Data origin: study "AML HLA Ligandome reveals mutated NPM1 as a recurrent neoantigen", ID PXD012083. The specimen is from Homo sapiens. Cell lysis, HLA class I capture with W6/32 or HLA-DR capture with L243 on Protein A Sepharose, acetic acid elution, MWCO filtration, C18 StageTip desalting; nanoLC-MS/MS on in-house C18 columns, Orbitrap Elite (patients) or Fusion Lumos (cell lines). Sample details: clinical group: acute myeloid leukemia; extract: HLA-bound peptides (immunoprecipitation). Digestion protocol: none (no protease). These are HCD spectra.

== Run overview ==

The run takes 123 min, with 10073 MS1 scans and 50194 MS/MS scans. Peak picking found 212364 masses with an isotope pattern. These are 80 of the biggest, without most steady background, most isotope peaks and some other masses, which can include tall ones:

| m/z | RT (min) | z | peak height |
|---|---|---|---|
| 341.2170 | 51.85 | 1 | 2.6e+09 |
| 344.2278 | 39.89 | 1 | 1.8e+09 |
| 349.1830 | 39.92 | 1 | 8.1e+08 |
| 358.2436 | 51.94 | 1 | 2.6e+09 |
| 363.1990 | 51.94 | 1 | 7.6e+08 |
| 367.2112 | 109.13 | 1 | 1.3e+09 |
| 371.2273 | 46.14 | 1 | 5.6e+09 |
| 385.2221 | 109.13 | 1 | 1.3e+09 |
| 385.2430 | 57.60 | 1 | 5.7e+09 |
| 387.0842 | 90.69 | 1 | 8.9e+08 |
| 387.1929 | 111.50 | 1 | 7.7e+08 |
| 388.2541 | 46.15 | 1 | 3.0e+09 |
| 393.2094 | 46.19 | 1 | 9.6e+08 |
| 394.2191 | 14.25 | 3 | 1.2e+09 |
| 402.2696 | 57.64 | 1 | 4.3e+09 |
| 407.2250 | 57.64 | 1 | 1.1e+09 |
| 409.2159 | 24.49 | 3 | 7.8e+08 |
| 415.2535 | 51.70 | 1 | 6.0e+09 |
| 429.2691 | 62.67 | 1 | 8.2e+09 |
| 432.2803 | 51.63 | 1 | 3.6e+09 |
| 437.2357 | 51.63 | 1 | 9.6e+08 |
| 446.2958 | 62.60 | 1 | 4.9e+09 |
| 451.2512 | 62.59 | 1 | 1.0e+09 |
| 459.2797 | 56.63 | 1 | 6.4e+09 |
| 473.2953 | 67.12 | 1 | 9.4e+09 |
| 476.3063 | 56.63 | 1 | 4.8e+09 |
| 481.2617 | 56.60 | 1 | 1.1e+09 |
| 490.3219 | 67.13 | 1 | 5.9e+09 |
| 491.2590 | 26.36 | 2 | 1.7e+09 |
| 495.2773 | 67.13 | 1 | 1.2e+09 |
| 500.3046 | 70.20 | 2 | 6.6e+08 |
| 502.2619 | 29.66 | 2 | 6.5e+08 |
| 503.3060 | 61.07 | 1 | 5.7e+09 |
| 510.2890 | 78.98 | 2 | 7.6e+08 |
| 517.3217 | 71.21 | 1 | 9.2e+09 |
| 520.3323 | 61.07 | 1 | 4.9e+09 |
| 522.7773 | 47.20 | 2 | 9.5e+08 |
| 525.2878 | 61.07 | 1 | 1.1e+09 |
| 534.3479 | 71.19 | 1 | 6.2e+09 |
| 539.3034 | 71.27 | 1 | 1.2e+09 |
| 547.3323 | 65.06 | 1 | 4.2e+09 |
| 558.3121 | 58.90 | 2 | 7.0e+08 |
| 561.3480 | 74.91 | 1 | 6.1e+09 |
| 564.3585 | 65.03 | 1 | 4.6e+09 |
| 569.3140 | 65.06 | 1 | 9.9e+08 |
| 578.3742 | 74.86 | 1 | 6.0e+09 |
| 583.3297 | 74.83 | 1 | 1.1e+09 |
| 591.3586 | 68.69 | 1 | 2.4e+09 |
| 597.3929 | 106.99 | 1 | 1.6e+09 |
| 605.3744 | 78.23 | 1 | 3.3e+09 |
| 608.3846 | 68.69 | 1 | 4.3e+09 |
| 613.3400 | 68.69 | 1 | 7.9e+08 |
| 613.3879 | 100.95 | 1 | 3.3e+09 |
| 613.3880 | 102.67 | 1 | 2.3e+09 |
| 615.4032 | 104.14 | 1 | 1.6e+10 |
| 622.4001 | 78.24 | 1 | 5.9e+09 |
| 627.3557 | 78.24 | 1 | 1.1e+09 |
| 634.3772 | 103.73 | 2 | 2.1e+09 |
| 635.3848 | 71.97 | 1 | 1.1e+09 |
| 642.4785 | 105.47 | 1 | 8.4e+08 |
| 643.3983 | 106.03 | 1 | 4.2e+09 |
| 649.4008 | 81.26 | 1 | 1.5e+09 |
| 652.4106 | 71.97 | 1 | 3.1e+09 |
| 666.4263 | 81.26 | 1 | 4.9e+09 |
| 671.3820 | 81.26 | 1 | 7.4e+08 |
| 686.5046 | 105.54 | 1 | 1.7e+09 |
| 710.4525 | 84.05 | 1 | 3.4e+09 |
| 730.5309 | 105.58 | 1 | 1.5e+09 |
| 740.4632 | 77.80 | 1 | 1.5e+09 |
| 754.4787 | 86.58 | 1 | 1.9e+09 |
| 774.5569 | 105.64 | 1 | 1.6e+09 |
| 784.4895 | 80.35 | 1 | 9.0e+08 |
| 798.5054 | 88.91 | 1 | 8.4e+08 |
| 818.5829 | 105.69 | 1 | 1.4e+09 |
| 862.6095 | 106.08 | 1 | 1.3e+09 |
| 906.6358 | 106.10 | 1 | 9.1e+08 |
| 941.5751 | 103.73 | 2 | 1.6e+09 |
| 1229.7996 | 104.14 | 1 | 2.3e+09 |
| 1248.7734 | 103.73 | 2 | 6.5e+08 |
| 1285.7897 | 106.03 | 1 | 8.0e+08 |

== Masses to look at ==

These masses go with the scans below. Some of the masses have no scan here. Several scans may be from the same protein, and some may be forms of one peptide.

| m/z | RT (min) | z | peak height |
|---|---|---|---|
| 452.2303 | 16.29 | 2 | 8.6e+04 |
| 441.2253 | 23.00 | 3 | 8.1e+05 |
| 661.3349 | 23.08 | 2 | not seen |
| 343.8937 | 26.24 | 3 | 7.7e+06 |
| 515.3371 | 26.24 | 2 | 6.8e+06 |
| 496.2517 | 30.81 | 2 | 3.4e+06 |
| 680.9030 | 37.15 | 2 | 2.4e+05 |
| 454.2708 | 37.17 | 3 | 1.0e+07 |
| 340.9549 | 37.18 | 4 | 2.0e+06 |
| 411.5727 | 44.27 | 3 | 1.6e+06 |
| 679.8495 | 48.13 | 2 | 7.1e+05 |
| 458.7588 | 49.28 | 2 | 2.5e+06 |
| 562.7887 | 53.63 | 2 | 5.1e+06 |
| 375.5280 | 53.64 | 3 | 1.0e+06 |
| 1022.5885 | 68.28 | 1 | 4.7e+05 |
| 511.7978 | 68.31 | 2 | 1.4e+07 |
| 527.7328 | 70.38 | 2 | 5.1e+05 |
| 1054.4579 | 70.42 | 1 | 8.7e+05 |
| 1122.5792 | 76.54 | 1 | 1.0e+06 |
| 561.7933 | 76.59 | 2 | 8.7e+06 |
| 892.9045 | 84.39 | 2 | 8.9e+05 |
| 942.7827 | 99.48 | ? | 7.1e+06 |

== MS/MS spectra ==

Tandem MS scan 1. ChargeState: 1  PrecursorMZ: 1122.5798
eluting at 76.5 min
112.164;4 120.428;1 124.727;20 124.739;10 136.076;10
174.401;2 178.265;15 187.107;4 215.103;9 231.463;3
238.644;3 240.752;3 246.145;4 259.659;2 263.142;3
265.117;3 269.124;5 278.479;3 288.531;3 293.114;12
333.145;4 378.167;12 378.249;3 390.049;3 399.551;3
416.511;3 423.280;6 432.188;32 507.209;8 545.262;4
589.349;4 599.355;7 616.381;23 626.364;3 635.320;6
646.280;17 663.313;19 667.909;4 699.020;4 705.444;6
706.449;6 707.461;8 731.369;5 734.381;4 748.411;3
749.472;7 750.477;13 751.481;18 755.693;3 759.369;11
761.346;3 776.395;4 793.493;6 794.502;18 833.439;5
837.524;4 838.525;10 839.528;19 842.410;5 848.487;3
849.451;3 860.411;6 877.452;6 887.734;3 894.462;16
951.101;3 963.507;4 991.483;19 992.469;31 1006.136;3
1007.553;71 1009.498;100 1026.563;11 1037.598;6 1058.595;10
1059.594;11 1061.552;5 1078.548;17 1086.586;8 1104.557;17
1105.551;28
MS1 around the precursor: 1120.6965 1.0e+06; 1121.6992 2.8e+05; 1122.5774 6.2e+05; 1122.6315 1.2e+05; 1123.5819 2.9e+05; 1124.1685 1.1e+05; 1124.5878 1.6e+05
Candidates, best first:
- DVYERLTNL, 0.99
Source protein: Histone deacetylase complex subunit SAP130 (SAP130, Q9H0E3)
Marked peaks: 246.145 (y2) | 616.381 (y5) | 1007.553 (y8) | 215.103 (b2) | 378.167 (b3) | 507.209 (b4) | 663.313 (b5) | 776.395 (b6) | 991.483 (b8) | 599.355 (y5-17) | 646.280 (b5-17) | 759.369 (b6-17) | 860.411 (b7-17) | 187.107 (a2) | 635.320 (a5) | 1105.551 (precursor-17) | 136.076 (Y immonium)

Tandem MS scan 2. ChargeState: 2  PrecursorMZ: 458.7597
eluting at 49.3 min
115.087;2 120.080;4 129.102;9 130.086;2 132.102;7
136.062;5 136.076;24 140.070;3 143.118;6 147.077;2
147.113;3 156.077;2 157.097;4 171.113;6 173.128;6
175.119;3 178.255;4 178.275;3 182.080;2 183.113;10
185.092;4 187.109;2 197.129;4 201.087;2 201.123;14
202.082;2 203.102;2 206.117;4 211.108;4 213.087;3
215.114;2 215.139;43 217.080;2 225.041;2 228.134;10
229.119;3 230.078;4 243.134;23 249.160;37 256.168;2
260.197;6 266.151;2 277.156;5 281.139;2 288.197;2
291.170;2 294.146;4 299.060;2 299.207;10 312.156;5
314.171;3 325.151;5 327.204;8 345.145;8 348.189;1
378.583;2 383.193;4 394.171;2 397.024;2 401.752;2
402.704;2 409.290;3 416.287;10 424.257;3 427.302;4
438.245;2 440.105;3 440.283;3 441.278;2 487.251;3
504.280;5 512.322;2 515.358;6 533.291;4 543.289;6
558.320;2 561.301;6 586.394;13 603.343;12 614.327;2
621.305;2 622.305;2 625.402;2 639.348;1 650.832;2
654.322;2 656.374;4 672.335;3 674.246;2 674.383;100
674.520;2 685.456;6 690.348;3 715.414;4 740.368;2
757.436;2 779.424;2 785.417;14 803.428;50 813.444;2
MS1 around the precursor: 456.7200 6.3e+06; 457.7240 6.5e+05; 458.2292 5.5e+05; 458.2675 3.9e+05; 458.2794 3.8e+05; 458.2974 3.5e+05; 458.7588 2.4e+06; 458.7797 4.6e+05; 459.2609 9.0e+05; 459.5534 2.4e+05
Candidates, best first:
- LEAVRSEL, 0.95
Source protein: Bifunctional peptidase and (3S)-lysyl hydroxylase JMJD7 (JMJD7, P0C870)
Marked peaks: 132.102 (y1) | 504.280 (y4) | 603.343 (y5) | 674.383 (y6) | 803.428 (y7) | 243.134 (b2) | 314.171 (b3) | 656.374 (b6) | 785.417 (b7) | 487.251 (y4-17) | 639.348 (b6-17) | 215.139 (a2) | 143.118 (internal AV-28) | 171.113 (internal AV) | 201.087 (internal EA) | 217.080 (internal SE)

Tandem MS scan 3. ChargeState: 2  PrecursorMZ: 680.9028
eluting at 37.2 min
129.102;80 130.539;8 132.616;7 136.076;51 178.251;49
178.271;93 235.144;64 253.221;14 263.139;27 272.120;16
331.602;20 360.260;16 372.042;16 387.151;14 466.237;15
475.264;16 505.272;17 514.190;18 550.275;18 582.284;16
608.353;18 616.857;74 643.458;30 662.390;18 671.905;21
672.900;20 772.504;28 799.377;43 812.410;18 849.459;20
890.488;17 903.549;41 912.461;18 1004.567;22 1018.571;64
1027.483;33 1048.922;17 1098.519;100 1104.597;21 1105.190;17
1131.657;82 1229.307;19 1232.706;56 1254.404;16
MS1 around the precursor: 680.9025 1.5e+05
Candidates, best first:
- KTIDMELVKRK, 0.99
Source protein: Transforming growth factor beta-1 proprotein (TGFB1, P01137)
Marked peaks: 643.458 (y5) | 772.504 (y6) | 903.549 (y7) | 1018.571 (y8) | 1131.657 (y9) | 1232.706 (y10) | 616.857 (y10^2+) | 129.102 (y1-18) | 671.905 (precursor-18^2+)

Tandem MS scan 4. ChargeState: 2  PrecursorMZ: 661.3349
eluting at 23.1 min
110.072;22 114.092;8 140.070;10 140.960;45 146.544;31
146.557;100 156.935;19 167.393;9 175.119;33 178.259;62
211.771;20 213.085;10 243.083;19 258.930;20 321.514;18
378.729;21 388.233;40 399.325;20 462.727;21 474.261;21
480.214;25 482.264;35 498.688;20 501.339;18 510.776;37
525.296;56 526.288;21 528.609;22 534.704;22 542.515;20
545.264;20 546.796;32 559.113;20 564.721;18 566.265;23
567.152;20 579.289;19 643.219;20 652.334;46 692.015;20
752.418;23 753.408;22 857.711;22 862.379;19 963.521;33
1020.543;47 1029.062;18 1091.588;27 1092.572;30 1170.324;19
Candidates, best first:
- ETAGPNQVHNVR, 0.99
Source protein: RAS protein activator like-3 (RASAL3, Q86YV0)
Marked peaks: 175.119 (y1) | 388.233 (y3) | 525.296 (y4) | 752.418 (y6) | 963.521 (y8) | 482.264 (y8^2+) | 1020.543 (y9) | 510.776 (y9^2+) | 1091.588 (y10) | 213.085 (b2-18) | 652.334 (precursor-18^2+) | 110.072 (H immonium)

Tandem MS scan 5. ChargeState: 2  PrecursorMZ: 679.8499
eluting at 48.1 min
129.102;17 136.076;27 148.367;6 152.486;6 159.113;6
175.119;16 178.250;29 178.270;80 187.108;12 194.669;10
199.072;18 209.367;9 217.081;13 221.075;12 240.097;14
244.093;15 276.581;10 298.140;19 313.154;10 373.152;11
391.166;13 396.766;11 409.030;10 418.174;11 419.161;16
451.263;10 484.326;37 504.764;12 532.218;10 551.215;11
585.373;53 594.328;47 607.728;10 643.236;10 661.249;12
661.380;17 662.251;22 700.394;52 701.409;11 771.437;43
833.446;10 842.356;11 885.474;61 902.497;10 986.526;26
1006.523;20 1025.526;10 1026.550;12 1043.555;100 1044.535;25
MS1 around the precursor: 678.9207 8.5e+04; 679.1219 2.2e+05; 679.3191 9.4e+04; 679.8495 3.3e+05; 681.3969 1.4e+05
Candidates, best first:
- ESVGTNADTPVLR, 0.99
Source protein: SCL-interrupting locus protein (STIL, Q15468)
Marked peaks: 175.119 (y1) | 484.326 (y4) | 585.373 (y5) | 700.394 (y6) | 771.437 (y7) | 885.474 (y8) | 986.526 (y9) | 1043.555 (y10) | 217.081 (b2) | 1025.526 (y10-18) | 199.072 (b2-18) | 298.140 (b3-18) | 159.113 (internal SV-28) | 187.108 (internal SV)

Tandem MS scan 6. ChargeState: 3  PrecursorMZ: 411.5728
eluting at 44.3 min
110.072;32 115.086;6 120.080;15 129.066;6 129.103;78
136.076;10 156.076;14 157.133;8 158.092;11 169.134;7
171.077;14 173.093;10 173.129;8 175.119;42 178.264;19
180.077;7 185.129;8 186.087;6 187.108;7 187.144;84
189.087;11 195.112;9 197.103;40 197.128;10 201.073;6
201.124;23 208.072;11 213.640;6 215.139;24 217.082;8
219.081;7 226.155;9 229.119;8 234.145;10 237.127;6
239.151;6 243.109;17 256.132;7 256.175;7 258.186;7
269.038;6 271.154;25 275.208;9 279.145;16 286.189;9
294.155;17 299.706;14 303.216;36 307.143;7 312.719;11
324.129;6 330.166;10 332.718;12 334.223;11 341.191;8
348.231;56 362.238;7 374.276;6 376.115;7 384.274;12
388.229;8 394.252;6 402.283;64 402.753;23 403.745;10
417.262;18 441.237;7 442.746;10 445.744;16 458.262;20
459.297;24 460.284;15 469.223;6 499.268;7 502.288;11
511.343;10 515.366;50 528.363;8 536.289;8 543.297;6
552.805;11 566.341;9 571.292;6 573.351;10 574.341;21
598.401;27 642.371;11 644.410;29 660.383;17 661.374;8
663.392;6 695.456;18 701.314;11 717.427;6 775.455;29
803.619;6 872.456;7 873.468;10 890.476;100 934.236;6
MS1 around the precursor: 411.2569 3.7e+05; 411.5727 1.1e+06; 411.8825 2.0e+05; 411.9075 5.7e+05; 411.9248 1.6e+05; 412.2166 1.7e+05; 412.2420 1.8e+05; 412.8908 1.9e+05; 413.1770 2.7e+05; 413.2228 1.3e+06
Compared with scan 3, the neutral mass is about 128.09 Da lighter. Shifted by that mass, divided by the ion's charge: scan 3's y5 to 515.366 (y4 here), y6 to 644.410 (y5 here), y7 to 775.455 (y6 here), y8 to 890.476 (y7 here), y10^2+ to 552.805 (y9^2+ here).
Candidates, best first:
- KTIDMELVKR, 0.99
Source protein: Transforming growth factor beta-1 proprotein (TGFB1, P01137)
Marked peaks: 175.119 (y1) | 303.216 (y2) | 402.283 (y3) | 515.366 (y4) | 258.186 (y4^2+) | 644.410 (y5) | 775.455 (y6) | 388.229 (y6^2+) | 890.476 (y7) | 445.744 (y7^2+) | 502.288 (y8^2+) | 552.805 (y9^2+) | 458.262 (b4) | 158.092 (y1-17) | 286.189 (y2-17) | 384.274 (y3-18) | 872.456 (y7-18) | 441.237 (b4-17) | 571.292 (b5-18) | 701.314 (b6-17) | 330.166 (internal TID) | 376.115 (internal DME)
Looks chimeric with: RLFVGSIPKSK/3 at m/z 411.26, with 234.145 (y2) | 362.238 (y3) | 417.262 (b3) | 459.297 (y4) | 573.351 (b5) | 660.383 (b6)

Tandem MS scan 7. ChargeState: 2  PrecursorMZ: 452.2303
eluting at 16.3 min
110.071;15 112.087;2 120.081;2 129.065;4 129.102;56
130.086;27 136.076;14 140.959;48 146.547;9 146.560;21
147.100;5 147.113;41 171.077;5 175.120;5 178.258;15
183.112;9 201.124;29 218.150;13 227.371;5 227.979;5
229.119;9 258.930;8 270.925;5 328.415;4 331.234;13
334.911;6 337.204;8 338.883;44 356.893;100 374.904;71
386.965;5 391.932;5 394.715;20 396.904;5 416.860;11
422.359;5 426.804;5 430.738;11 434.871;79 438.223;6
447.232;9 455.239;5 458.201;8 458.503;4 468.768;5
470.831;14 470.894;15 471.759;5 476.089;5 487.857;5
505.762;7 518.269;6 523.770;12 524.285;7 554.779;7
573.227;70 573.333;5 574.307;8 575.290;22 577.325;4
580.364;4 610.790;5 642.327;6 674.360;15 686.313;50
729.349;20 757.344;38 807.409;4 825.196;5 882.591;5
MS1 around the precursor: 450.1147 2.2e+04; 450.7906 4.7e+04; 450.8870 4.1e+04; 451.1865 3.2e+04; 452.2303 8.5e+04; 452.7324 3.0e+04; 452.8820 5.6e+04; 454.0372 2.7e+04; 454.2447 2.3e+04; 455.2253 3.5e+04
Candidates, best first:
- DDRADLAK, 0.95
Source protein: Albumin (ALB, P02769, Bos taurus), a common contaminant
Marked peaks: 147.113 (y1) | 218.150 (y2) | 331.234 (y3) | 337.204 (y6^2+) | 394.715 (y7^2+) | 458.201 (b4) | 573.227 (b5) | 686.313 (b6) | 757.344 (b7) | 129.102 (y1-18) | 130.086 (y1-17) | 201.124 (y2-17) | 729.349 (a7) | 112.087 (R-17 immonium)

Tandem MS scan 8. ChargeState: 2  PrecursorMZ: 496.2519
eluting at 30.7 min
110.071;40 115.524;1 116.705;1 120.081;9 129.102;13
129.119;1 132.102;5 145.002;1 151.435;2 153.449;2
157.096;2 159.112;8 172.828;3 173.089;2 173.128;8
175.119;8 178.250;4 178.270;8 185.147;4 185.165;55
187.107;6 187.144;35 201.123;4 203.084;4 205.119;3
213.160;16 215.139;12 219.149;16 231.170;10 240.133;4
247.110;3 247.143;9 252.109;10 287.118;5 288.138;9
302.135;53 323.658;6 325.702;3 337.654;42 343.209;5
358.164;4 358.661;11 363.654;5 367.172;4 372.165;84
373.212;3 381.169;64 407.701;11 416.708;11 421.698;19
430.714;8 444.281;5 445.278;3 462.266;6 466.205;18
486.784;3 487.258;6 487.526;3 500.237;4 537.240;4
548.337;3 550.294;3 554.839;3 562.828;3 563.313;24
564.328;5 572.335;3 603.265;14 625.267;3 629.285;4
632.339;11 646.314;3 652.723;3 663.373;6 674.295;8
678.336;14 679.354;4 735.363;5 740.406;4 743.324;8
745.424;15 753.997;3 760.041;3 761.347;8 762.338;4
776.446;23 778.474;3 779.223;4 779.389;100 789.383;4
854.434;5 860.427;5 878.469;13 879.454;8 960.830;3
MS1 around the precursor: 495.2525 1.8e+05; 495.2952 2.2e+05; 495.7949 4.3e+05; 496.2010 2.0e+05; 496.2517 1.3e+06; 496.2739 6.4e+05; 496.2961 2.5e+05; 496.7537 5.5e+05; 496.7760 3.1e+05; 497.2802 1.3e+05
Candidates, best first:
- HNVDHASVL, 0.99
Source protein: SCL-interrupting locus protein (STIL, Q15468)
Marked peaks: 132.102 (y1) | 231.170 (y2) | 854.434 (y8) | 252.109 (b2) | 466.205 (b4) | 603.265 (b5) | 302.135 (b5^2+) | 674.295 (b6) | 337.654 (b6^2+) | 381.169 (b7^2+) | 213.160 (y2-18) | 743.324 (b7-18) | 372.165 (b7-18^2+) | 421.698 (b8-18^2+) | 110.071 (H immonium)

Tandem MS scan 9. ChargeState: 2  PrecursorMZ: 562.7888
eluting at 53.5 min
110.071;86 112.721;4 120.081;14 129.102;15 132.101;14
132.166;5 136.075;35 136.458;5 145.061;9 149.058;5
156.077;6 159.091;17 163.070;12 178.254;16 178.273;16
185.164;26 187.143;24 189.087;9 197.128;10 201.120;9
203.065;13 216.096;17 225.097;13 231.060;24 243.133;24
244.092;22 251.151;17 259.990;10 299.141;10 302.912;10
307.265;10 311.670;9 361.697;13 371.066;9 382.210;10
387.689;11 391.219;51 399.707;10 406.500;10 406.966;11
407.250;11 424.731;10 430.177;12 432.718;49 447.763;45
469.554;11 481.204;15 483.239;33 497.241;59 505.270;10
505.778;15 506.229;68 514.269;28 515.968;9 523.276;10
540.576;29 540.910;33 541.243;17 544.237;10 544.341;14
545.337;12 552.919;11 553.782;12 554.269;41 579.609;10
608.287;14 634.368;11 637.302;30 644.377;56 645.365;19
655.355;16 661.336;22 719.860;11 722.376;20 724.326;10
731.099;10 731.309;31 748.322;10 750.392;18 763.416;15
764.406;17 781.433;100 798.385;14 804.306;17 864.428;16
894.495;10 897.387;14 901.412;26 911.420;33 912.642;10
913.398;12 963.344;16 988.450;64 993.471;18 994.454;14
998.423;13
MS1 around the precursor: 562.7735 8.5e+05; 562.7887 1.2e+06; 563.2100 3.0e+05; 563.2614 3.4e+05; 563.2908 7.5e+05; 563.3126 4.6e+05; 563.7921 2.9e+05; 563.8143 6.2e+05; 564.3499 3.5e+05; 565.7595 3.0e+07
Candidates, best first:
- DDLHRINEL, 0.99
Source protein: Histone deacetylase complex subunit SAP130 (SAP130, Q9H0E3)
Marked peaks: 132.101 (y1) | 644.377 (y5) | 781.433 (y6) | 391.219 (y6^2+) | 447.763 (y7^2+) | 505.270 (y8^2+) | 231.060 (b2) | 481.204 (b4) | 637.302 (b5) | 750.392 (b6) | 864.428 (b7) | 432.718 (b7^2+) | 993.471 (b8) | 497.241 (b8^2+) | 243.133 (y2-18) | 763.416 (y6-18) | 764.406 (y6-17) | 382.210 (y6-18^2+) | 203.065 (a2) | 553.782 (precursor-18^2+) | 554.269 (precursor-17^2+) | 407.250 (internal LHR) | 110.071 (H immonium)

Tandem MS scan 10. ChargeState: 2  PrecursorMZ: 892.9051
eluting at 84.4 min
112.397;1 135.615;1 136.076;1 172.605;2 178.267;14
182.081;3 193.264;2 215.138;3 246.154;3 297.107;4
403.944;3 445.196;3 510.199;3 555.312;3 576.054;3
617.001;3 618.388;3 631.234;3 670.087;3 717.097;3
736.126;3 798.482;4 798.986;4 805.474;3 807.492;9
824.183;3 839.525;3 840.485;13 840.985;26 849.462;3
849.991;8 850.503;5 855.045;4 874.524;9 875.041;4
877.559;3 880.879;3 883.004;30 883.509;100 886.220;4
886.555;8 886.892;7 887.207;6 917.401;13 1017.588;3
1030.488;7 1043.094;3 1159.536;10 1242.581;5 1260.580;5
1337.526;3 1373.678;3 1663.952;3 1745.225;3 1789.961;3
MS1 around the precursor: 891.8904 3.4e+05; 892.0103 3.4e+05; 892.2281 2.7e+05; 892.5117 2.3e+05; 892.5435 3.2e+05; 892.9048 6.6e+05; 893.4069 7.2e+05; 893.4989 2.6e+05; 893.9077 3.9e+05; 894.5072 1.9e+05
Candidates, best first:
- SERLNMGEIETLDDY, 0.90
Source protein: GRB10-interacting GYF protein 2 (GIGYF2, Q6Y7W6)
Marked peaks: 182.081 (y1) | 297.107 (y2) | 917.401 (b8) | 1030.488 (b9) | 1159.536 (b10) | 1260.580 (b11) | 1373.678 (b12) | 1242.581 (b11-18) | 136.076 (Y immonium)

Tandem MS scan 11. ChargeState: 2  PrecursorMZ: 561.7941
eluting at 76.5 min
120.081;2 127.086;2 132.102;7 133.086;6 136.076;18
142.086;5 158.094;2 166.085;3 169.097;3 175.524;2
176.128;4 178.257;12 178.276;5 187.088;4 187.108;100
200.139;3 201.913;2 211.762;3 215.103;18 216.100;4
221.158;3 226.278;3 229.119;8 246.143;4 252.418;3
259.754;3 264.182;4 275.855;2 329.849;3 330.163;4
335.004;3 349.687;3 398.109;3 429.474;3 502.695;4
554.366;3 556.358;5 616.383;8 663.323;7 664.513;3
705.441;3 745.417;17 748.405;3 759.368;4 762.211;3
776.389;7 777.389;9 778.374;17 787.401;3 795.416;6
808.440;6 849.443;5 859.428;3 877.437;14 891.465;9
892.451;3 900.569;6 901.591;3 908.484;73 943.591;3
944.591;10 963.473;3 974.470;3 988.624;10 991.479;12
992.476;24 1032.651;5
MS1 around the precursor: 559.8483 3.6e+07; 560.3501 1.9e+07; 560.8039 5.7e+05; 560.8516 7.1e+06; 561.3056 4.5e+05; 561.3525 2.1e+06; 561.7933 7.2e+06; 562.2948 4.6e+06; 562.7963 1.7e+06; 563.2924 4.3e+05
The same neutral mass as scan 1, at another charge and at about the same time. Recurring here: scan 1's b2, b6, b8, y2 and y5.
Candidates, best first:
- DVYERLTNL, 0.99
Source protein: Histone deacetylase complex subunit SAP130 (SAP130, Q9H0E3)
Marked peaks: 132.102 (y1) | 246.143 (y2) | 616.383 (y5) | 745.417 (y6) | 908.484 (y7) | 215.103 (b2) | 776.389 (b6) | 877.437 (b7) | 991.479 (b8) | 229.119 (y2-17) | 330.163 (y3-17) | 759.368 (b6-17) | 859.428 (b7-18) | 187.108 (a2) | 849.443 (a7) | 136.076 (Y immonium)

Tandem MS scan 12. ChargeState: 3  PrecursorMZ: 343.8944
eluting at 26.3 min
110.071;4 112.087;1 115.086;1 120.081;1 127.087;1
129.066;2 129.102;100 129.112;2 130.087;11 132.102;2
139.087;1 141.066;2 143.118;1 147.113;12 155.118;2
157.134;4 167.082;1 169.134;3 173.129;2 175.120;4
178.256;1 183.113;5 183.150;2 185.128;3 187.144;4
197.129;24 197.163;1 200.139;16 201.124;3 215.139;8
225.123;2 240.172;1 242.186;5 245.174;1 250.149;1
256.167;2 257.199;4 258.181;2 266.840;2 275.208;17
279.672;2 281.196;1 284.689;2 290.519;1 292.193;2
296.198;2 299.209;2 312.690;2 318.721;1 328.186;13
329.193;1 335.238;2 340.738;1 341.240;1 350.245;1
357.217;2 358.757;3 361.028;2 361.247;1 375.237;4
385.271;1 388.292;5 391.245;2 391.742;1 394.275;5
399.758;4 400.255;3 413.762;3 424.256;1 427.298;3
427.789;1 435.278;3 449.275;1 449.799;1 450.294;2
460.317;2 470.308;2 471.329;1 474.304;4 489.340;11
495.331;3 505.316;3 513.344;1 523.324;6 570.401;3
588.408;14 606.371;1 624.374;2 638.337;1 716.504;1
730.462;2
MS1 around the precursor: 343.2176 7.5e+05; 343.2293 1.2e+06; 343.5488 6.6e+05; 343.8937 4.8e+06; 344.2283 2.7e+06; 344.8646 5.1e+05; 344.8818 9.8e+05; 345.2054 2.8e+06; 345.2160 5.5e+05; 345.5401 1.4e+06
Candidates, best first:
- ELAKVTIKK, 0.99
Source protein: Huntingtin-interacting protein K (HYPK, Q9NX55)
Marked peaks: 147.113 (y1) | 275.208 (y2) | 388.292 (y3) | 489.340 (y4) | 245.174 (y4^2+) | 588.408 (y5) | 716.504 (y6) | 358.757 (y6^2+) | 394.275 (y7^2+) | 129.102 (y1-18) | 130.087 (y1-17) | 257.199 (y2-18) | 258.181 (y2-17) | 471.329 (y4-18) | 570.401 (y5-18) | 350.245 (y6-17^2+) | 385.271 (y7-18^2+) | 225.123 (b2-18) | 424.256 (b4-18) | 523.324 (b5-18) | 624.374 (b6-18) | 312.690 (b6-18^2+) | 215.139 (a2) | 299.209 (internal AKV) | 400.255 (internal AKVT)

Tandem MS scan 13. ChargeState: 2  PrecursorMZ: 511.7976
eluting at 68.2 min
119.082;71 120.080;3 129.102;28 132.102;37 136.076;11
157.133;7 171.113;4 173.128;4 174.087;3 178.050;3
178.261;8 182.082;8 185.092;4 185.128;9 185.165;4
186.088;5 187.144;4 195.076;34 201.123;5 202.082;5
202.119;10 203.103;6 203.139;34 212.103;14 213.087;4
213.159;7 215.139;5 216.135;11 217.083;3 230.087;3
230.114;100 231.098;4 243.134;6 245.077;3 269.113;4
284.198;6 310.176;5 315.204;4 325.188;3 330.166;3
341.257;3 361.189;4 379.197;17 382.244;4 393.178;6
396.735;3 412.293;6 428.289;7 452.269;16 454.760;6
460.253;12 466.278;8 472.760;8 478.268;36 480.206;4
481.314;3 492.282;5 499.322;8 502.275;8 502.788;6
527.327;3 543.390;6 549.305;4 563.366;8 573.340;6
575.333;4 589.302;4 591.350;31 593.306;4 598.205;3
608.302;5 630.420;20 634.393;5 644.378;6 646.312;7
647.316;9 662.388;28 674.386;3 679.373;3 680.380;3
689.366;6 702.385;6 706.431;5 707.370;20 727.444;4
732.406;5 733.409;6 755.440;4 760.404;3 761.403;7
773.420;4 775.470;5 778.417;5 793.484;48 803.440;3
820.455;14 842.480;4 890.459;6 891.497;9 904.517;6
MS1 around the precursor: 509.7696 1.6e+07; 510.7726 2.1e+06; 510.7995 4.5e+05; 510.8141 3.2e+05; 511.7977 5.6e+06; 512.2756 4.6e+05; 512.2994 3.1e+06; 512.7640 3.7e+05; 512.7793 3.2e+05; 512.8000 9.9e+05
Candidates, best first:
- TQYSKVLAL, 0.99
Source protein: Transforming growth factor beta-1 proprotein (TGFB1, P01137)
Marked peaks: 132.102 (y1) | 203.139 (y2) | 543.390 (y5) | 630.420 (y6) | 793.484 (y7) | 230.114 (b2) | 393.178 (b3) | 480.206 (b4) | 608.302 (b5) | 707.370 (b6) | 820.455 (b7) | 891.497 (b8) | 185.128 (y2-18) | 775.470 (y7-18) | 904.517 (y8-17) | 452.269 (y8-18^2+) | 212.103 (b2-18) | 213.087 (b2-17) | 689.366 (b6-18) | 803.440 (b7-17) | 202.119 (a2) | 679.373 (a6) | 502.788 (precursor-18^2+) | 284.198 (internal VLA) | 315.204 (internal SKV) | 341.257 (internal KVL) | 361.189 (internal YSK-18) | 379.197 (internal YSK) | 412.293 (internal KVLA) | 428.289 (internal SKVL) | 478.268 (internal YSKV) | 136.076 (Y immonium)

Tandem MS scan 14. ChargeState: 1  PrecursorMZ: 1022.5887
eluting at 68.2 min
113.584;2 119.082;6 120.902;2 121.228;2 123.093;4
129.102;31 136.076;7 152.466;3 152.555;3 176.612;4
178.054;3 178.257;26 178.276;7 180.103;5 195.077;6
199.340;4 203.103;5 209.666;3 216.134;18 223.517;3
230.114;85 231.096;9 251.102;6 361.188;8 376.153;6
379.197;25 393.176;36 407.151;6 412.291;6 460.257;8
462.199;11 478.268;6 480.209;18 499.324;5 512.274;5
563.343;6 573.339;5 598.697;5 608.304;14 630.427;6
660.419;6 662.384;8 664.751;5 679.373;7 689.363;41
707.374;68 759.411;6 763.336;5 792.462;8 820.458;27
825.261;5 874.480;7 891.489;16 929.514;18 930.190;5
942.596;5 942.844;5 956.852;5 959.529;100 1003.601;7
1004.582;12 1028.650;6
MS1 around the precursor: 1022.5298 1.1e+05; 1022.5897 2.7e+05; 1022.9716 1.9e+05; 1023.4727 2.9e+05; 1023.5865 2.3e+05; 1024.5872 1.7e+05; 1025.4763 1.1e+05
The same neutral mass as scan 13, in a different charge state and at about the same time. The peaks in common include scan 13's b2, b3, b4, b5, b6, b7 and b8.
Candidates, best first:
- TQYSKVLAL, 0.99
Source protein: Transforming growth factor beta-1 proprotein (TGFB1, P01137)
Marked peaks: 230.114 (b2) | 393.176 (b3) | 480.209 (b4) | 608.304 (b5) | 707.374 (b6) | 820.458 (b7) | 891.489 (b8) | 462.199 (b4-18) | 689.363 (b6-18) | 792.462 (a7) | 1004.582 (precursor-18) | 216.134 (internal SK) | 251.102 (internal YS) | 361.188 (internal YSK-18) | 379.197 (internal YSK) | 412.291 (internal KVLA) | 478.268 (internal YSKV) | 136.076 (Y immonium)

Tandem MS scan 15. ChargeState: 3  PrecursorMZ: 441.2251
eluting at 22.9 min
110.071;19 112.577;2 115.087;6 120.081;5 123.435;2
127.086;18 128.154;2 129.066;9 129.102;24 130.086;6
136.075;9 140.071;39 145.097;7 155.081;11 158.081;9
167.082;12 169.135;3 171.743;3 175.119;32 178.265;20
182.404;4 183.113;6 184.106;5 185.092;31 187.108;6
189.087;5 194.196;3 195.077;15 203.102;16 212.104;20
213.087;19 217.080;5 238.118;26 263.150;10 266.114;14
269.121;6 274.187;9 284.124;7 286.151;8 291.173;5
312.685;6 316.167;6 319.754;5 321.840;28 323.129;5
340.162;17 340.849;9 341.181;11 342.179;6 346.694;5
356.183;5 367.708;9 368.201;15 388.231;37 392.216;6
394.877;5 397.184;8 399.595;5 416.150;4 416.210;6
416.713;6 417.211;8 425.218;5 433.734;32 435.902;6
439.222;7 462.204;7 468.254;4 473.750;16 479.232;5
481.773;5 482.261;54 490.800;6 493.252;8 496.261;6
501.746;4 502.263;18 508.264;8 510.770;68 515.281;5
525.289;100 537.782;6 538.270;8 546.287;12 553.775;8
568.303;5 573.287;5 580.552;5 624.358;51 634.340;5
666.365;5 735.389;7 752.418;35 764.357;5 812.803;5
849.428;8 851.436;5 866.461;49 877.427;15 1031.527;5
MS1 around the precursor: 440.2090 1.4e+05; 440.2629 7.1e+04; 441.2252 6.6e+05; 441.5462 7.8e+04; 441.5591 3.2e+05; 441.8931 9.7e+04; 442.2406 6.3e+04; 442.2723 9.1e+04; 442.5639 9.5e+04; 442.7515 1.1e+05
The same neutral mass as scan 4, in a different charge state and at about the same time. Shared peaks include scan 4's y1, y3, y4, y6, y8^2+ and y9^2+.
Candidates, best first:
- ETAGPNQVHNVR, 0.99
Source protein: RAS protein activator like-3 (RASAL3, Q86YV0)
Marked peaks: 175.119 (y1) | 274.187 (y2) | 388.231 (y3) | 525.289 (y4) | 263.150 (y4^2+) | 624.358 (y5) | 312.685 (y5^2+) | 752.418 (y6) | 866.461 (y7) | 433.734 (y7^2+) | 482.261 (y8^2+) | 510.770 (y9^2+) | 340.849 (y9^3+) | 546.287 (y10^2+) | 508.264 (y4-17) | 735.389 (y6-17) | 368.201 (y6-17^2+) | 849.428 (y7-17) | 425.218 (y7-17^2+) | 473.750 (y8-17^2+) | 502.263 (y9-17^2+) | 537.782 (y10-17^2+) | 213.087 (b2-18) | 284.124 (b3-18) | 203.102 (a2) | 127.086 (internal GP-28) | 129.066 (internal AG) | 155.081 (internal GP) | 212.104 (internal PN) | 340.162 (internal PNQ) | 342.179 (internal NQV) | 397.184 (internal GPNQ) | 110.071 (H immonium) | 341.181 (y9^3+ isotope)

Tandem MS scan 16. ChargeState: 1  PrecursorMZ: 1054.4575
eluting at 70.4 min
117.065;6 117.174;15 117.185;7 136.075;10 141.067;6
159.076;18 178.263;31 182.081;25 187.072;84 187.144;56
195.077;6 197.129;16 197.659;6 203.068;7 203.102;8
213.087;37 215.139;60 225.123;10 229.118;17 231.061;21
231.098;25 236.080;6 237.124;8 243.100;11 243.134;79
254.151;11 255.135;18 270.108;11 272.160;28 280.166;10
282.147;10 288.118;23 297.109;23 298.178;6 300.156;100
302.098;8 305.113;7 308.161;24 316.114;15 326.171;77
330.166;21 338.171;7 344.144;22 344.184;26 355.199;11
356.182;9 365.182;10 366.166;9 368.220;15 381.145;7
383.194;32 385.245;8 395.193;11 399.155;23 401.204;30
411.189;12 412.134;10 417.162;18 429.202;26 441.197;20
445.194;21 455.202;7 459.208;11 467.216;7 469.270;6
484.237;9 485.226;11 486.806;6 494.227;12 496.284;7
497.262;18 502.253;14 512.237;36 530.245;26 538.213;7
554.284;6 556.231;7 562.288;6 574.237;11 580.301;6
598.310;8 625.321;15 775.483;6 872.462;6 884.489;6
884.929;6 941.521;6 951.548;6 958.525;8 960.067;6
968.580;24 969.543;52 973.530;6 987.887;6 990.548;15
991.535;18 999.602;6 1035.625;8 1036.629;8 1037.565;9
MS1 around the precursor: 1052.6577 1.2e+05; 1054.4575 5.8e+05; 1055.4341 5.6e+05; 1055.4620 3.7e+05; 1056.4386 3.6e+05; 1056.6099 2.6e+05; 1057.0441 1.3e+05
Compared with scan 10, this peptide measures about 730.35 Da lighter. Recurring here: that scan's y1 and y2. Shifted by that mass: that scan's b10 to 429.202 (b4 here), b11 to 530.245 (b5 here).
Candidates, best first:
- GEIETLDDY, 0.99
Source protein: GRB10-interacting GYF protein 2 (GIGYF2, Q6Y7W6)
Marked peaks: 182.081 (y1) | 297.109 (y2) | 412.134 (y3) | 187.072 (b2) | 300.156 (b3) | 429.202 (b4) | 530.245 (b5) | 411.189 (b4-18) | 512.237 (b5-18) | 625.321 (b6-18) | 159.076 (a2) | 272.160 (a3) | 401.204 (a4) | 502.253 (a5) | 326.171 (internal IET-18) | 330.166 (internal TLD) | 344.144 (internal LDD) | 344.184 (internal IET) | 445.194 (internal TLDD) | 459.208 (internal ETLD) | 136.075 (Y immonium)

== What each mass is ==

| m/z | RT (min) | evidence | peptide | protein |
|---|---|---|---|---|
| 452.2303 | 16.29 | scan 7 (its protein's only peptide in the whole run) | DDRADLAK | ALB of Bos taurus, a contaminant (rests on one peptide) |
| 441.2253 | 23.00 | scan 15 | ETAGPNQVHNVR | RASAL3 |
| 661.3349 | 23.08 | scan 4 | ETAGPNQVHNVR | RASAL3 |
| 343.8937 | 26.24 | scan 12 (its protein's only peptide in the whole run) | ELAKVTIKK | HYPK (rests on one peptide) |
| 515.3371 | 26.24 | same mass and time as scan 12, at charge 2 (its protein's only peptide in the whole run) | ELAKVTIKK | HYPK (rests on one peptide) |
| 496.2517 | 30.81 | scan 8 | HNVDHASVL | STIL |
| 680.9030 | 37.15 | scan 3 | KTIDMELVKRK | TGFB1 |
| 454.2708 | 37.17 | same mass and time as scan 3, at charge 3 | KTIDMELVKRK | TGFB1 |
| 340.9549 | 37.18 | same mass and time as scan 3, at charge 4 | KTIDMELVKRK | TGFB1 |
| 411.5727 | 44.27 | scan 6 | KTIDMELVKR | TGFB1 |
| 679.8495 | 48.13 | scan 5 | ESVGTNADTPVLR | STIL |
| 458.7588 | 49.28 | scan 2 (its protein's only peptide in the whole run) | LEAVRSEL | JMJD7 (rests on one peptide) |
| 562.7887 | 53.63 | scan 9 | DDLHRINEL | SAP130 |
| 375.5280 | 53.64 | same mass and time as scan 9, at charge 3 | DDLHRINEL | SAP130 |
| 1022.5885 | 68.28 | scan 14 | TQYSKVLAL | TGFB1 |
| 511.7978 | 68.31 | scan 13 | TQYSKVLAL | TGFB1 |
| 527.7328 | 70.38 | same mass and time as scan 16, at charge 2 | GEIETLDDY | GIGYF2 |
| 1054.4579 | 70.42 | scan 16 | GEIETLDDY | GIGYF2 |
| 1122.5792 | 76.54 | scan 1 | DVYERLTNL | SAP130 |
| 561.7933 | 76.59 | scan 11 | DVYERLTNL | SAP130 |
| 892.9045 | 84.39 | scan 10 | SERLNMGEIETLDDY | GIGYF2 |
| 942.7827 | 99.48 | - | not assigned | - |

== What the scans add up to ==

- Scans 1, 9 and 11: 2 peptides of Histone deacetylase complex subunit SAP130 (SAP130, Q9H0E3). These scans cover residues 964-972 and 986-994 of its 1048 residues.
- Scans 3, 6, 13 and 14: 3 peptides of Transforming growth factor beta-1 proprotein (TGFB1, P01137). These scans cover residues 34-44 and 334-342 of its 390 residues.
- Scans 5 and 8: 2 peptides of SCL-interrupting locus protein (STIL, Q15468). These scans cover residues 1020-1028 and 1184-1196 of its 1287 residues.
- Scans 10 and 16: 2 peptides of GRB10-interacting GYF protein 2 (GIGYF2, Q6Y7W6). These scans cover residues 1285-1299 of its 1299 residues.